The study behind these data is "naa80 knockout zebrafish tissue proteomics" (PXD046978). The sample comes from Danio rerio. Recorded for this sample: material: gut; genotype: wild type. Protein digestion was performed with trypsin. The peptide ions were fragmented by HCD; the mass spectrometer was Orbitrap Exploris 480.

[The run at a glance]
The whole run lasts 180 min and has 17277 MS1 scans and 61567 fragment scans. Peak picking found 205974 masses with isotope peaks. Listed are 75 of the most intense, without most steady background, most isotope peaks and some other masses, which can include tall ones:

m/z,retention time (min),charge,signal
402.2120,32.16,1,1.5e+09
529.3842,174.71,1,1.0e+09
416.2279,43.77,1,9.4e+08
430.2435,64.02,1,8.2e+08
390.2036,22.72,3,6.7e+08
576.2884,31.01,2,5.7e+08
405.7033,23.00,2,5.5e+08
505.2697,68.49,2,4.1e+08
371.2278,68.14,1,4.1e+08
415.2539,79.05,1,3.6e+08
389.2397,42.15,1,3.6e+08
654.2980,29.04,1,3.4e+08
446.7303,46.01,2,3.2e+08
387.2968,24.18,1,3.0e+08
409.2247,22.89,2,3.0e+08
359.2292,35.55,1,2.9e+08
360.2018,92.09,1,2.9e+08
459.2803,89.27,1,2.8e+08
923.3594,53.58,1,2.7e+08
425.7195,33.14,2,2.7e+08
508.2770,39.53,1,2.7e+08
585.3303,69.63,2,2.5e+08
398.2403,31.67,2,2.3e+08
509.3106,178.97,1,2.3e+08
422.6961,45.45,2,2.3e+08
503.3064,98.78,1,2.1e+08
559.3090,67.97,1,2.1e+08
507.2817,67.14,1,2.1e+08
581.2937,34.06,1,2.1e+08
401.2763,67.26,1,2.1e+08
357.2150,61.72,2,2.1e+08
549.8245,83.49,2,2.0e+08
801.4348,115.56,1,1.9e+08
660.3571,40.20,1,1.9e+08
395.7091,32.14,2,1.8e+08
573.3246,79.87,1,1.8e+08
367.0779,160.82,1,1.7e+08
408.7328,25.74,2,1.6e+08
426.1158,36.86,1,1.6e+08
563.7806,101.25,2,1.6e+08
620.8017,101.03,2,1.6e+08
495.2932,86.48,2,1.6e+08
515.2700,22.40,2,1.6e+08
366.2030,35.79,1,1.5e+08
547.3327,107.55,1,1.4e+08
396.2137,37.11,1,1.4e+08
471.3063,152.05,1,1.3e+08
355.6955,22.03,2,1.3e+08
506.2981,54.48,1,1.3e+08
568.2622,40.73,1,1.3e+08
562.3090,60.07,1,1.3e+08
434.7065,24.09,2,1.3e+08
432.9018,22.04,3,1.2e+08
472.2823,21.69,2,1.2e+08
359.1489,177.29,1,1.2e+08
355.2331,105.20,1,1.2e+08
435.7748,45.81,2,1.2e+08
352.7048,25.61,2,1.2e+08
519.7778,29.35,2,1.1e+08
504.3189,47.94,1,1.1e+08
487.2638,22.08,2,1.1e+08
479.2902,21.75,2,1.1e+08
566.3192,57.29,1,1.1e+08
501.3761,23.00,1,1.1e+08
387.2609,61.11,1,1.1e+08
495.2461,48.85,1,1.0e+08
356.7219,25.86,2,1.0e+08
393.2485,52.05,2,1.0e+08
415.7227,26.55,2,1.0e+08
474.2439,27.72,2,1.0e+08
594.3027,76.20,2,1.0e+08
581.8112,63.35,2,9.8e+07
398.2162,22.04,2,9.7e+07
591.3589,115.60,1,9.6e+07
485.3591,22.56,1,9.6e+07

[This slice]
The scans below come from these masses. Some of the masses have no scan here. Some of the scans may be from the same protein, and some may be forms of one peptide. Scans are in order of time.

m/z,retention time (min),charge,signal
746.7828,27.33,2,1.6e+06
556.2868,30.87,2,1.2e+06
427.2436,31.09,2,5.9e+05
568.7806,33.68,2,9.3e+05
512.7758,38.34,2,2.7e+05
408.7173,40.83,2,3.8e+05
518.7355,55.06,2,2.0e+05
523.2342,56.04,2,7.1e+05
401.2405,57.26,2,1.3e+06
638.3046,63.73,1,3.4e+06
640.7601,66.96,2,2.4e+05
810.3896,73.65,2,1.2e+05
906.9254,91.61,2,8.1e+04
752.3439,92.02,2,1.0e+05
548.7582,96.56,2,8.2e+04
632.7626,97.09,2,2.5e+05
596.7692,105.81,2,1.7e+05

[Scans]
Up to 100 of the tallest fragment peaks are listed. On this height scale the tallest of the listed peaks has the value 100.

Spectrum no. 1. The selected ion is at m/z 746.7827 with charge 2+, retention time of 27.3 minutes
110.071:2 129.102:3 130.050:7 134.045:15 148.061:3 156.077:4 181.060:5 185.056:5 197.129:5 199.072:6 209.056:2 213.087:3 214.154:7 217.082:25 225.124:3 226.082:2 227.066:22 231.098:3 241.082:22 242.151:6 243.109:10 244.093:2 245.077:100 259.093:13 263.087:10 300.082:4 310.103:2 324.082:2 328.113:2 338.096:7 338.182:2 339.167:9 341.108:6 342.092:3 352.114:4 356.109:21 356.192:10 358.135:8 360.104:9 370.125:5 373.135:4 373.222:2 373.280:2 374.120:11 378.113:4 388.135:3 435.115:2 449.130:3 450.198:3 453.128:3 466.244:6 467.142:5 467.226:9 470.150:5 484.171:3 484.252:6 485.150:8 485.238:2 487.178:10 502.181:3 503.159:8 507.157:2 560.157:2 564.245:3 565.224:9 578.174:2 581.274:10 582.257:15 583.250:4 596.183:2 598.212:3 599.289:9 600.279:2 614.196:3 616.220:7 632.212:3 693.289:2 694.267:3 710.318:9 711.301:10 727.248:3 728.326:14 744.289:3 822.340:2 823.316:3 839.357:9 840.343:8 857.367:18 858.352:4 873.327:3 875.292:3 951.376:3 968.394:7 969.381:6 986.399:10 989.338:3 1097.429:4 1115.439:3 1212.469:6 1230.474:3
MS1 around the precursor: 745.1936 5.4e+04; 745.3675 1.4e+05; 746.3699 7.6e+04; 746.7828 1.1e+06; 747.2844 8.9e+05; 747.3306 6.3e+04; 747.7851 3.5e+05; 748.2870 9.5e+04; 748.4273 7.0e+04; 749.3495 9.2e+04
Assigned peaks:
  134.045 y1+
  214.154 a2+
  225.124 b2-NH3+
  231.098 EE-CO internal
  241.082 EE-H2O internal
  242.151 b2+
  243.109 NQ internal
  244.093 QD internal
  245.077 y2-H2O+
  259.093 EE internal
  263.087 y2+
  338.182 b3-H2O+
  339.167 b3-NH3+
  356.109 DEE-H2O internal
  356.192 b3+
  358.135 NQD internal
  360.104 y3-H2O+
  370.125 EEE-H2O internal
  373.135 QDE internal
  374.120 DEE internal
  378.113 y3+
  388.135 EEE internal
  466.244 b4-H2O+
  467.226 b4-NH3+
  484.252 b4+
  487.178 NQDE internal
  502.181 QDEE internal
  503.159 DEEE internal
  507.157 y4+
  581.274 b5-H2O+
  582.257 b5-NH3+
  599.289 b5+
  710.318 b6-H2O+
  711.301 b6-NH3+
  728.326 b6+
  839.357 b7-H2O+
  840.343 b7-NH3+
  857.367 b7+
  968.394 b8-H2O+
  969.381 b8-NH3+
  986.399 b8+
  1097.429 b9-H2O+
  1115.439 b9+
  1212.469 b10-H2O+
  1230.474 b10+
Top candidate: QINQDEEEEDED (confidence 99%)
Protein: Large ribosomal subunit protein eL22 (rpl22, F1QG80)

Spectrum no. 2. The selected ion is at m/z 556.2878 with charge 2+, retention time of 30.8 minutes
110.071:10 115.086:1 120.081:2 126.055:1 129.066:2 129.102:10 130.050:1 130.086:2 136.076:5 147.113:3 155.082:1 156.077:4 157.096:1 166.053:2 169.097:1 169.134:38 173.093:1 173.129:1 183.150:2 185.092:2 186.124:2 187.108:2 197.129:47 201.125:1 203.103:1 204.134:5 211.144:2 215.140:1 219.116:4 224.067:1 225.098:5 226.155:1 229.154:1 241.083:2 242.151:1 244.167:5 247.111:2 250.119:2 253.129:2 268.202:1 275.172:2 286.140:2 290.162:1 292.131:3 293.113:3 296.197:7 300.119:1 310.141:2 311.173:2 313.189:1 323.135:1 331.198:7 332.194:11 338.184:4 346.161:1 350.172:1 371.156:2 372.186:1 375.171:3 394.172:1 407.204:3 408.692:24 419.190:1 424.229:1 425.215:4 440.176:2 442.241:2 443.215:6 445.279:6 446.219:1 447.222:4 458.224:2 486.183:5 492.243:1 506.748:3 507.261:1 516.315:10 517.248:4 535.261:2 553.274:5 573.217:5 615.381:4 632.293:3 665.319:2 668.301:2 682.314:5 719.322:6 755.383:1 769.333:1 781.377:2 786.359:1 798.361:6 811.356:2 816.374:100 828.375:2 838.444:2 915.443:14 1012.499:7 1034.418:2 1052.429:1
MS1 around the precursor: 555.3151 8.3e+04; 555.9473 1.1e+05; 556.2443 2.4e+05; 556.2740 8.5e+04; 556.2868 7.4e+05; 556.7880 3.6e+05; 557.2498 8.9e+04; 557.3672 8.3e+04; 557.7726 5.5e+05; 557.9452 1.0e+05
Assigned peaks:
  129.102 y1-H2O+
  130.086 y1-NH3+
  147.113 y1+
  157.096 PS-CO internal
  169.134 a2+
  185.092 PS internal
  197.129 b2+
  226.155 y2-H2O+
  244.167 y2+
  268.202 a3+
  296.197 b3+
  300.119 PSD internal
  313.189 y3-H2O+
  331.198 y3+
  371.156 PSDA internal
  408.692 y8++
  446.219 y4+
  458.224 y9++
  486.183 PSDAD internal
  506.748 y10++
  573.217 PSDADS internal
  632.293 y6+
  719.322 y7+
  781.377 b8+
  798.361 y8-H2O+
  816.374 y8+
  915.443 y9+
  1012.499 y10+
Top candidate: VPVPSDADSPK (confidence 99%)
Protein: AP-1 complex subunit mu-2 (ap1m2, F1R3L9)

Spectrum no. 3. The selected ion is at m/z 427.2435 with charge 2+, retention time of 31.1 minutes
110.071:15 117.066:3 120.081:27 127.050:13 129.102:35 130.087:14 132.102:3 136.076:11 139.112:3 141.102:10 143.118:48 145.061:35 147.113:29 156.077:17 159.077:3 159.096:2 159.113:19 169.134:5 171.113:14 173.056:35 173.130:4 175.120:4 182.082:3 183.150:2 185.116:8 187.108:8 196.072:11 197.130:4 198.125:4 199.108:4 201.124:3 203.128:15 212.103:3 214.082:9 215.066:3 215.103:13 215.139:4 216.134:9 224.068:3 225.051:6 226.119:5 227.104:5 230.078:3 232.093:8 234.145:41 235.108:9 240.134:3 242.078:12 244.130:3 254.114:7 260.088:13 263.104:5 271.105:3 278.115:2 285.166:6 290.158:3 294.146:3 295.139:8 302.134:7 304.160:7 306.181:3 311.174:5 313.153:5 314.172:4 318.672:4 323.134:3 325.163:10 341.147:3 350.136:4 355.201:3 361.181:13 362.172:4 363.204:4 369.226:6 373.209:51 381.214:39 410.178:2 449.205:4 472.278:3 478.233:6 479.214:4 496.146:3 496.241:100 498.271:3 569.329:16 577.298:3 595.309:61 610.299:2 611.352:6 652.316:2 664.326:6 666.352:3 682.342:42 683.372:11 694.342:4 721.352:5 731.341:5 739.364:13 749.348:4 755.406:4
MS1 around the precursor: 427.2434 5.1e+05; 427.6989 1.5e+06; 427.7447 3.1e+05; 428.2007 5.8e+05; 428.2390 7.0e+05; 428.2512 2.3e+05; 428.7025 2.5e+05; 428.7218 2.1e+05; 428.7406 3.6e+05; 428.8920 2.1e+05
Assigned peaks:
  129.102 y1-H2O+
  130.087 y1-NH3+
  143.118 a2+
  147.113 y1+
  171.113 b2+
  285.166 y5++
  355.201 y3-H2O+
  373.209 y3+
  472.278 y4+
  569.329 y5+
  666.352 y6-NH3+
  683.372 y6+
Top candidate: GLNPVPEK (confidence 98%)
Protein: 5'-nucleotidase domain-containing 3 (nt5dc3, E7FFE8)

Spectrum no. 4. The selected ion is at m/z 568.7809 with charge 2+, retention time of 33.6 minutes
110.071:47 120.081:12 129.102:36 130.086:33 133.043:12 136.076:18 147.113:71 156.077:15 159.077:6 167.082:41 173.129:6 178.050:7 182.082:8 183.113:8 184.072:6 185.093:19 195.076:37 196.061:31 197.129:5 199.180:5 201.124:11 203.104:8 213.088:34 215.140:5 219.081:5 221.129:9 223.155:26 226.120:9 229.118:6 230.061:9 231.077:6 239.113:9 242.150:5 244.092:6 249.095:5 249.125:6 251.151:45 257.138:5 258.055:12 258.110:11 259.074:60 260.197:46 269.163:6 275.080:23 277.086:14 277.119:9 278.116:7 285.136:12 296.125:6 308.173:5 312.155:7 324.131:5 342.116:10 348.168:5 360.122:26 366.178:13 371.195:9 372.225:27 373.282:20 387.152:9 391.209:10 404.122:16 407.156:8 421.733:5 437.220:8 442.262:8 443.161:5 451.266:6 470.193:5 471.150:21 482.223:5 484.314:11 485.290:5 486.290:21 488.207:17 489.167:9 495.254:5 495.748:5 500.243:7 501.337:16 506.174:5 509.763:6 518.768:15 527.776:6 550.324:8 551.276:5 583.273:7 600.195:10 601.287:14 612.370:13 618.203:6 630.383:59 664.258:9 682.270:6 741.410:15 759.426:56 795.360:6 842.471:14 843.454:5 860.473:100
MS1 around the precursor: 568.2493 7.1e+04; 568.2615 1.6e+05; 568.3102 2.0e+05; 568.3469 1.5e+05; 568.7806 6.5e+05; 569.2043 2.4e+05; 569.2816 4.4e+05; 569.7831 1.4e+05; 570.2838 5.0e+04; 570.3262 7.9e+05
Assigned peaks:
  129.102 y1-H2O+
  130.086 y1-NH3+
  147.113 y1+
  213.088 b2-CH4SO+
  259.074 b2-H2O+
  260.197 y2+
  277.086 b2+
  360.122 b3-H2O+
  371.195 EQI internal
  373.282 y3+
  387.152 EEQ internal
  421.733 y7-H2O++
  484.314 y4-NH3+
  489.167 b4-H2O+
  495.254 y8-H2O++
  495.748 y8-NH3++
  501.337 y4+
  612.370 y5-H2O+
  618.203 b5-H2O+
  630.383 y5+
  741.410 y6-H2O+
  759.426 y6+
  843.454 y7-NH3+
  860.473 y7+
Top candidate: EM(+15.99)TEEQIIK (confidence 99%)
Protein: Carboxylic ester hydrolase (ces2a, Q08BF1)

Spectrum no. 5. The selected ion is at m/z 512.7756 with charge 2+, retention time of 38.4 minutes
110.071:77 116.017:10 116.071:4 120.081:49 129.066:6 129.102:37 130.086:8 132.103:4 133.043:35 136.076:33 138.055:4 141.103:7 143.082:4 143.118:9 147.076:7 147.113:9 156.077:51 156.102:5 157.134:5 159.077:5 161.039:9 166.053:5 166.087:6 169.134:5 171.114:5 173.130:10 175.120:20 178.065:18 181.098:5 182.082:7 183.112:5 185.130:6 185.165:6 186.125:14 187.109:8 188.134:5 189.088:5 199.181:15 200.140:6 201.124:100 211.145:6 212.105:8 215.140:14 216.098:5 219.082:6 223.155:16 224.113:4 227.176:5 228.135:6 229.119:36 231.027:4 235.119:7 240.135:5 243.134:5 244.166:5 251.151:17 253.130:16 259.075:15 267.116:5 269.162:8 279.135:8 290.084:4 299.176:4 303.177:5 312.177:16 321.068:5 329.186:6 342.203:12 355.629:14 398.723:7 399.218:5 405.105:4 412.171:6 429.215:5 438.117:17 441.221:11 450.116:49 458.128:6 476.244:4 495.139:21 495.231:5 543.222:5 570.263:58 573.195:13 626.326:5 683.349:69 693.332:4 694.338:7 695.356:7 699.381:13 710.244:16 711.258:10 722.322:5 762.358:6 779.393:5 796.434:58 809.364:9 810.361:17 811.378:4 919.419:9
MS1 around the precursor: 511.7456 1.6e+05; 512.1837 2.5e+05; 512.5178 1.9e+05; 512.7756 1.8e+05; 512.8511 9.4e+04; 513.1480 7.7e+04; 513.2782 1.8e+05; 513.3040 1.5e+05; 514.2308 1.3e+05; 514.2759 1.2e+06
Assigned peaks:
  110.071 immonium H
  175.120 y1+
  201.124 a2+
  229.119 b2+
  312.177 y2+
  342.203 b3+
  398.723 y6++
  441.221 y3+
  570.263 y4+
  683.349 y5+
  695.356 b6-H2O+
  796.434 y6+
Top candidate: DILIEEHR (confidence 99%)
Protein: 5'-nucleotidase domain-containing 3 (nt5dc3, E7FFE8)

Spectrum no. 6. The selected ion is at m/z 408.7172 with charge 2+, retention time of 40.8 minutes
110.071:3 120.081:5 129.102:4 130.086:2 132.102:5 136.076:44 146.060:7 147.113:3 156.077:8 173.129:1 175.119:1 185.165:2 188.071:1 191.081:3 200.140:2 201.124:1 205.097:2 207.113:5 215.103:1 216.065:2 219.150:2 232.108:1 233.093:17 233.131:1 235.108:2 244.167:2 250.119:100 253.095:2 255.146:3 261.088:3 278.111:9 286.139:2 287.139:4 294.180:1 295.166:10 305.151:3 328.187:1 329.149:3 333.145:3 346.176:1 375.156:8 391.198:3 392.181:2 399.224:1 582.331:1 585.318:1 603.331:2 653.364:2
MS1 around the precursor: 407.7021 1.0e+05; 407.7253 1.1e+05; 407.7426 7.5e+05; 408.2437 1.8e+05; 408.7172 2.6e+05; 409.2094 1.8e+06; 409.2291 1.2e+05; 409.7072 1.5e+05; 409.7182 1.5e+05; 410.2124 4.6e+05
Assigned peaks:
  110.071 immonium H
  136.076 immonium Y
  156.077 y1+
  207.113 a2+
  235.108 b2+
  255.146 y2+
  286.139 ADV internal
  328.187 DVI internal
  399.224 ADVI internal
  582.331 y5+
  653.364 y6+
Top candidate: YADVIVH (confidence 30%) / something unlisted (confidence 70%)
Protein: DIS3-like exonuclease 2 (dis3l2, A0AC58HA98), if the peptide is right

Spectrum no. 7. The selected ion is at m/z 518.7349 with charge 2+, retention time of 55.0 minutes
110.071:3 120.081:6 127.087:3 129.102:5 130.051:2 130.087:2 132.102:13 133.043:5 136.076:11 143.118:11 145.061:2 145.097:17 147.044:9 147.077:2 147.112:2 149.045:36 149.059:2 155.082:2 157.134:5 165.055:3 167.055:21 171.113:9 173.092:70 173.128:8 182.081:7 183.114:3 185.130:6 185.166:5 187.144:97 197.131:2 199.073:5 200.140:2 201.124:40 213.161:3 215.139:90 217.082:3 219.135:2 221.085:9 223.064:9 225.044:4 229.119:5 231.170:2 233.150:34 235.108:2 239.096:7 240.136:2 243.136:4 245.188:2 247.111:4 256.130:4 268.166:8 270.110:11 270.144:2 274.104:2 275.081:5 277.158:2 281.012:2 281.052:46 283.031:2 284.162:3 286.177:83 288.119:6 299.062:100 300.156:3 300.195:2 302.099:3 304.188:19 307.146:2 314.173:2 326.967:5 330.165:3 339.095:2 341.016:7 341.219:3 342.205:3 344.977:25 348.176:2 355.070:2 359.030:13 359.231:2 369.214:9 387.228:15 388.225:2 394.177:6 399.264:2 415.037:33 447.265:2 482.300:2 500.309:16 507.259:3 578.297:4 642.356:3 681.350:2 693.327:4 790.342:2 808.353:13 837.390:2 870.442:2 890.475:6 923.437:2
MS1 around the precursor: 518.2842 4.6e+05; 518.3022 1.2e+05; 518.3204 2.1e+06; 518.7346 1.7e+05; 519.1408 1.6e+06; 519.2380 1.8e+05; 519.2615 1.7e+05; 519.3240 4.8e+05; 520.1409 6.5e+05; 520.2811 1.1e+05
Assigned peaks:
  129.102 y1-H2O+
  130.087 y1-NH3+
  133.043 immonium C(cam)
  147.112 y1+
  201.124 a2+
  229.119 b2+
  307.146 y2+
  394.177 y3+
  507.259 y4+
  578.297 y5+
  693.327 y6+
  790.342 y7-H2O+
  808.353 y7+
Top candidate: DLDDALSC(+57.02)K (confidence 90%)
Protein: DIS3-like exonuclease 2 (dis3l2, A0AC58HA98)

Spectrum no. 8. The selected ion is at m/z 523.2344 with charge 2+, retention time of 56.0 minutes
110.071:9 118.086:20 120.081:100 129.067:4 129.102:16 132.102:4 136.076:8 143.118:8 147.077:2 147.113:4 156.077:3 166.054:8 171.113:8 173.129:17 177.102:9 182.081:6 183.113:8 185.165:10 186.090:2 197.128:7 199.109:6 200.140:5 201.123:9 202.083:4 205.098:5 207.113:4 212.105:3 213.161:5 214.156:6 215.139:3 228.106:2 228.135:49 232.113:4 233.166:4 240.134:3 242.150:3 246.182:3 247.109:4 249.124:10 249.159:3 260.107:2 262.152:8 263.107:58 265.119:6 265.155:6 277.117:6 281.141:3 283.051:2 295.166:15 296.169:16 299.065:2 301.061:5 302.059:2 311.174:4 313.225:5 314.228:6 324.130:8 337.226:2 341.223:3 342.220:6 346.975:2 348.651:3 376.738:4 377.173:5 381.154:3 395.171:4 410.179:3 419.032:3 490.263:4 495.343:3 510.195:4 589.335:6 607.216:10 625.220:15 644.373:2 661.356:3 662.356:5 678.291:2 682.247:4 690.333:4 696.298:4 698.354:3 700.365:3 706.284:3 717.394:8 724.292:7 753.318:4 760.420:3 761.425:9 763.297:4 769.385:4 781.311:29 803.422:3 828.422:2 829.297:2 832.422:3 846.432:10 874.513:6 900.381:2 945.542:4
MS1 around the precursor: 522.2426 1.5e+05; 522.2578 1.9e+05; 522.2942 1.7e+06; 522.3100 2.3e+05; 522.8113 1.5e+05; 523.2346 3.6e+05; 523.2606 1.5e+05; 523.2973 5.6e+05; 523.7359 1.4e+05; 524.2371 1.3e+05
Assigned peaks:
  110.071 immonium H
  118.086 y1+
  120.081 immonium F
  265.155 y2+
  324.130 b3+
  395.171 b4+
  510.195 b5+
  607.216 b6-H2O+
  625.220 b6+
  696.298 a7+
  706.284 b7-H2O+
  724.292 b7+
  753.318 a8+
  763.297 b8-H2O+
  781.311 b8+
Top candidate: ADHADDVGFV (confidence 99%)
Protein: Carboxylic ester hydrolase (ces2a, Q08BF1)

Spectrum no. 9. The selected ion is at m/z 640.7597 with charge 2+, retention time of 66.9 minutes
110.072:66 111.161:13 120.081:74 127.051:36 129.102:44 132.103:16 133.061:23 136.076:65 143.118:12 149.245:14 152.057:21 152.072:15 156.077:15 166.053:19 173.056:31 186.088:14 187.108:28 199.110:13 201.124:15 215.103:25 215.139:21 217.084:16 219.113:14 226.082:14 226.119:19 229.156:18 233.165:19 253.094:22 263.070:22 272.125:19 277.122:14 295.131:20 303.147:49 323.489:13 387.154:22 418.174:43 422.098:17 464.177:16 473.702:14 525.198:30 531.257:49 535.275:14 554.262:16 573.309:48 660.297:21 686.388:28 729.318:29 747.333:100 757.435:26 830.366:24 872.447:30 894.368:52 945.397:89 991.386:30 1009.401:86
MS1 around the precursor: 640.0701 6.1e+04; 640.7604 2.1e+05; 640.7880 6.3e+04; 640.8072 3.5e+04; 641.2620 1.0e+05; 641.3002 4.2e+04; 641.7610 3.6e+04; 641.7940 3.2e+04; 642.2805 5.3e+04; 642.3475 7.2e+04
Assigned peaks:
  110.072 immonium H
  120.081 immonium F
  173.056 b2+
  187.108 DV-CO internal
  215.103 DV internal
  217.084 SE internal
  253.094 DH internal
  263.070 DM(+15.99) internal
  272.125 b3+
  303.147 y2+
  387.154 b4+
  418.174 y3+
  531.257 y4+
  660.297 y5+
  729.318 y6-H2O+
  747.333 y6+
  830.366 y7-CH4SO+
  894.368 y7+
  945.397 y8-CH4SO+
  991.386 y8-H2O+
  1009.401 y8+
Top candidate: GDVDM(+15.99)SEIDHF (confidence 99%)
Protein: AP-1 complex subunit mu-2 (ap1m2, F1R3L9)

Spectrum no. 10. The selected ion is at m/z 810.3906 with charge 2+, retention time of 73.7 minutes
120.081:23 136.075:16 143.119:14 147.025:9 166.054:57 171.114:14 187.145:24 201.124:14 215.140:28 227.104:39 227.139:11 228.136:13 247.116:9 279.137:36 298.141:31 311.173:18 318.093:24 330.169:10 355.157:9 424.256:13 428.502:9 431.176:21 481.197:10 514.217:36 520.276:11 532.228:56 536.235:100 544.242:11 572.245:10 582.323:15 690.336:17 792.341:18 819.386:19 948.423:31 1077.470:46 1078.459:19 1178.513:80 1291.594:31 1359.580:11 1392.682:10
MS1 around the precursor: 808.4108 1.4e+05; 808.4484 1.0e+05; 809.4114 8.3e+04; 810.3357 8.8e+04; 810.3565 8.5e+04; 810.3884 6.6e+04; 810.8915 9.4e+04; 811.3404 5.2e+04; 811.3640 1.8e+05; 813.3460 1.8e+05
Assigned peaks:
  143.119 a2+
  171.114 b2+
  228.136 b3+
  311.173 b4-H2O+
  424.256 b5-H2O+
  690.336 y5+
  819.386 y6+
  948.423 y7+
  1077.470 y8+
  1178.513 y9+
  1291.594 y10+
Top candidate: GLGTLTEEENQLC(+57.02)R (confidence 99%)
Protein: Carboxylic ester hydrolase (ces2a, Q08BF1)

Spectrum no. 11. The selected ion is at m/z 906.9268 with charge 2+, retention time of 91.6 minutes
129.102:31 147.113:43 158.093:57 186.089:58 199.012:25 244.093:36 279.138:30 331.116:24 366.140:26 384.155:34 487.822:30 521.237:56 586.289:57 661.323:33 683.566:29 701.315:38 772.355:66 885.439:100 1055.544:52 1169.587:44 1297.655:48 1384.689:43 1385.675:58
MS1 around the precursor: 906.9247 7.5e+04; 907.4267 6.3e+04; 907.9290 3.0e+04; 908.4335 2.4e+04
Assigned peaks:
  129.102 y1-H2O+
  147.113 y1+
  158.093 a2+
  186.089 b2+
  244.093 ADG internal
  586.289 y4+
  701.315 y5+
  772.355 y6+
  885.439 y7+
  1055.544 y9+
  1169.587 y10+
  1297.655 y12+
  1384.689 y13+
Top candidate: NADGASGANGIIADEYFK (confidence 99%)
Protein: Carboxylic ester hydrolase (ces2a, Q08BF1)

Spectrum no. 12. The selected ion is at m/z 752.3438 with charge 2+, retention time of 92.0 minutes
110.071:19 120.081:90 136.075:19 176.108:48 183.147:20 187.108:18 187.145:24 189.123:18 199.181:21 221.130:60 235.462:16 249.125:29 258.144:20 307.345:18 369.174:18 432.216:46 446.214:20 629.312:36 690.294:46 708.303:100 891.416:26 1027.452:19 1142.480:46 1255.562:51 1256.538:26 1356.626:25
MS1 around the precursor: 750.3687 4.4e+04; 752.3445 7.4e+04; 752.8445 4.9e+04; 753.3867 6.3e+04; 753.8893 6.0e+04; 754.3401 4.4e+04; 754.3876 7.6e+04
Assigned peaks:
  110.071 immonium H
  120.081 immonium F
  189.123 y2+
  221.130 a2+
  249.125 b2+
  629.312 y6+
  1027.452 y9+
  1142.480 y10+
  1255.562 y11+
  1356.626 y12+
Top candidate: FTLDC(+57.02)THPVEDGI (confidence 99%)
Protein: Large ribosomal subunit protein eL22 (rpl22, F1QG80)

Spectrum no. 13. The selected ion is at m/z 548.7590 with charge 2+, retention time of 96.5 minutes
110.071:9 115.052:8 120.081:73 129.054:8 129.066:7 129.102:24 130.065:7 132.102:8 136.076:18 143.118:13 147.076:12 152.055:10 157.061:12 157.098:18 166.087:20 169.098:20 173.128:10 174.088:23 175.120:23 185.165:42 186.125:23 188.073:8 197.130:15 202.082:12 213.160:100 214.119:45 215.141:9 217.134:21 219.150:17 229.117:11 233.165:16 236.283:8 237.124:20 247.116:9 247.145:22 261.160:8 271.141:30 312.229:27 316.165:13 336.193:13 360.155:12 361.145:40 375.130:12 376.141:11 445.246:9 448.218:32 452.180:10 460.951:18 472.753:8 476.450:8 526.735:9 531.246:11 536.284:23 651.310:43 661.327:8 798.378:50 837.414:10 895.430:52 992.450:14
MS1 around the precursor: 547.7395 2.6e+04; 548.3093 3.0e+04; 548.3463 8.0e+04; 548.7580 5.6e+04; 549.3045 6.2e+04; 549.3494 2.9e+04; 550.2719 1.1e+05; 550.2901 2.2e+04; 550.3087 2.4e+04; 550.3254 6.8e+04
Assigned peaks:
  120.081 immonium F
  174.088 a2+
  175.120 y1+
  202.082 b2+
  271.141 a3+
  360.155 PFD internal
  448.218 y7++
  536.284 y4+
  651.310 y5+
  798.378 y6+
  895.430 y7+
Top candidate: NSPFDFVDR (confidence 99%)
Protein: 5'-nucleotidase domain-containing 3 (nt5dc3, E7FFE8)

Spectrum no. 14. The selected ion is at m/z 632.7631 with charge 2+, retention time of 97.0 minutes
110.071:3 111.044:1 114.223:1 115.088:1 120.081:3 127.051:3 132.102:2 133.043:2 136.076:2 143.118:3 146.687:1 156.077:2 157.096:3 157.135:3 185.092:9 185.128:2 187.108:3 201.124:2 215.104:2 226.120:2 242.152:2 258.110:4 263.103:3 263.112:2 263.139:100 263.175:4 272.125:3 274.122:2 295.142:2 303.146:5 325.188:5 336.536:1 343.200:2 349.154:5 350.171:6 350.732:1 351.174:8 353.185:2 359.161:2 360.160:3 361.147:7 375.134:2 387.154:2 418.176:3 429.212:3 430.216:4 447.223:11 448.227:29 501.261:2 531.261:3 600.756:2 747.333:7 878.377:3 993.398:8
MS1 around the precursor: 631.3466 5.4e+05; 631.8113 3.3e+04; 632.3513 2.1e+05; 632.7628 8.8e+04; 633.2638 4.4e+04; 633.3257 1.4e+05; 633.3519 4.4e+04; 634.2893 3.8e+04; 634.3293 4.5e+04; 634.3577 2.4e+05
Compared with scan 9, this peptide measures about 15.99 Da lighter. Shared peaks include scan 9's b3+, b4+, y2+, y3+, y4+ and y6+. Moved by the same mass: that scan's y7+ to 878.377, y8+ to 993.398.
Assigned peaks:
  110.071 immonium H
  120.081 immonium F
  272.125 b3+
  303.146 y2+
  359.161 a4+
  387.154 b4+
  418.176 y3+
  531.261 y4+
  747.333 y6+
  878.377 y7+
  993.398 y8+
Top candidate: GDVDMSEIDHF (confidence 90%)
Protein: AP-1 complex subunit mu-2 (ap1m2, F1R3L9)

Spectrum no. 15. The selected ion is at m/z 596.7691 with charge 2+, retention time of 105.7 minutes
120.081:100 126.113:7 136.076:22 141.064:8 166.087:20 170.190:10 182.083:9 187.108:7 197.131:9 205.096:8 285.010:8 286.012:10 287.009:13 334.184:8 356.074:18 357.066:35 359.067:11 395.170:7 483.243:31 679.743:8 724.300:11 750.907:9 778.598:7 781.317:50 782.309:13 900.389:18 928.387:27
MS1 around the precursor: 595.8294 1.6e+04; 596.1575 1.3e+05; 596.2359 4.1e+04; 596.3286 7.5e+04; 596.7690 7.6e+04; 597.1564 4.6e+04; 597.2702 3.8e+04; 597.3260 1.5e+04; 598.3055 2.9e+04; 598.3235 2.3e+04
Against scan 8, this peptide measures about 147.07 Da heavier. Shared peaks include that scan's b4+, b7+ and b8+.
Assigned peaks:
  120.081 immonium F
  166.087 y1+
  395.170 b4+
  724.300 b7+
  781.317 b8+
  900.389 a9+
  928.387 b9+
Top candidate: ADHADDVGFVF (confidence 99%)
Protein: Carboxylic ester hydrolase (ces2a, Q08BF1)

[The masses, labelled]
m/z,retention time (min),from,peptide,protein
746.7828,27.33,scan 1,QINQDEEEEDED,rpl22
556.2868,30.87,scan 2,VPVPSDADSPK,ap1m2
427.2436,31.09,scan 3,GLNPVPEK,nt5dc3
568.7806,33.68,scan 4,EM(+15.99)TEEQIIK,ces2a
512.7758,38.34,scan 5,DILIEEHR,nt5dc3
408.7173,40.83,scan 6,YADVIVH (only a guess),"dis3l2, if the peptide is right"
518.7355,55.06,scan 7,DLDDALSC(+57.02)K,dis3l2
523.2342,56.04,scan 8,ADHADDVGFV,ces2a
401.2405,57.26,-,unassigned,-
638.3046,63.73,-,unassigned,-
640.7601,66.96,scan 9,GDVDM(+15.99)SEIDHF,ap1m2
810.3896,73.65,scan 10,GLGTLTEEENQLC(+57.02)R,ces2a
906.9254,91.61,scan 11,NADGASGANGIIADEYFK,ces2a
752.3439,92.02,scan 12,FTLDC(+57.02)THPVEDGI,rpl22
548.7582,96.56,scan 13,NSPFDFVDR,nt5dc3
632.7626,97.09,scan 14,GDVDMSEIDHF,ap1m2
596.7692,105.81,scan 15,ADHADDVGFVF,ces2a

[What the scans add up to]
- Scans 1 and 12: 2 peptides of Large ribosomal subunit protein eL22 (rpl22, F1QG80). These scans cover residues 35-47 and 130-141 of its 141 residues.
- Scans 2, 9 and 14: 2 peptides of AP-1 complex subunit mu-2 (ap1m2, F1R3L9). These scans cover residues 23-33 and 314-324 of its 424 residues.
- Scans 3, 5 and 13: 3 peptides of 5'-nucleotidase domain-containing 3 (nt5dc3, E7FFE8). These scans cover residues 149-156, 201-208 and 325-333 of its 576 residues.
- Scans 4, 8, 10, 11 and 15: 5 peptides of Carboxylic ester hydrolase (ces2a, Q08BF1). These scans cover residues 294-302, 377-394, 455-465 and 476-489 of its 555 residues.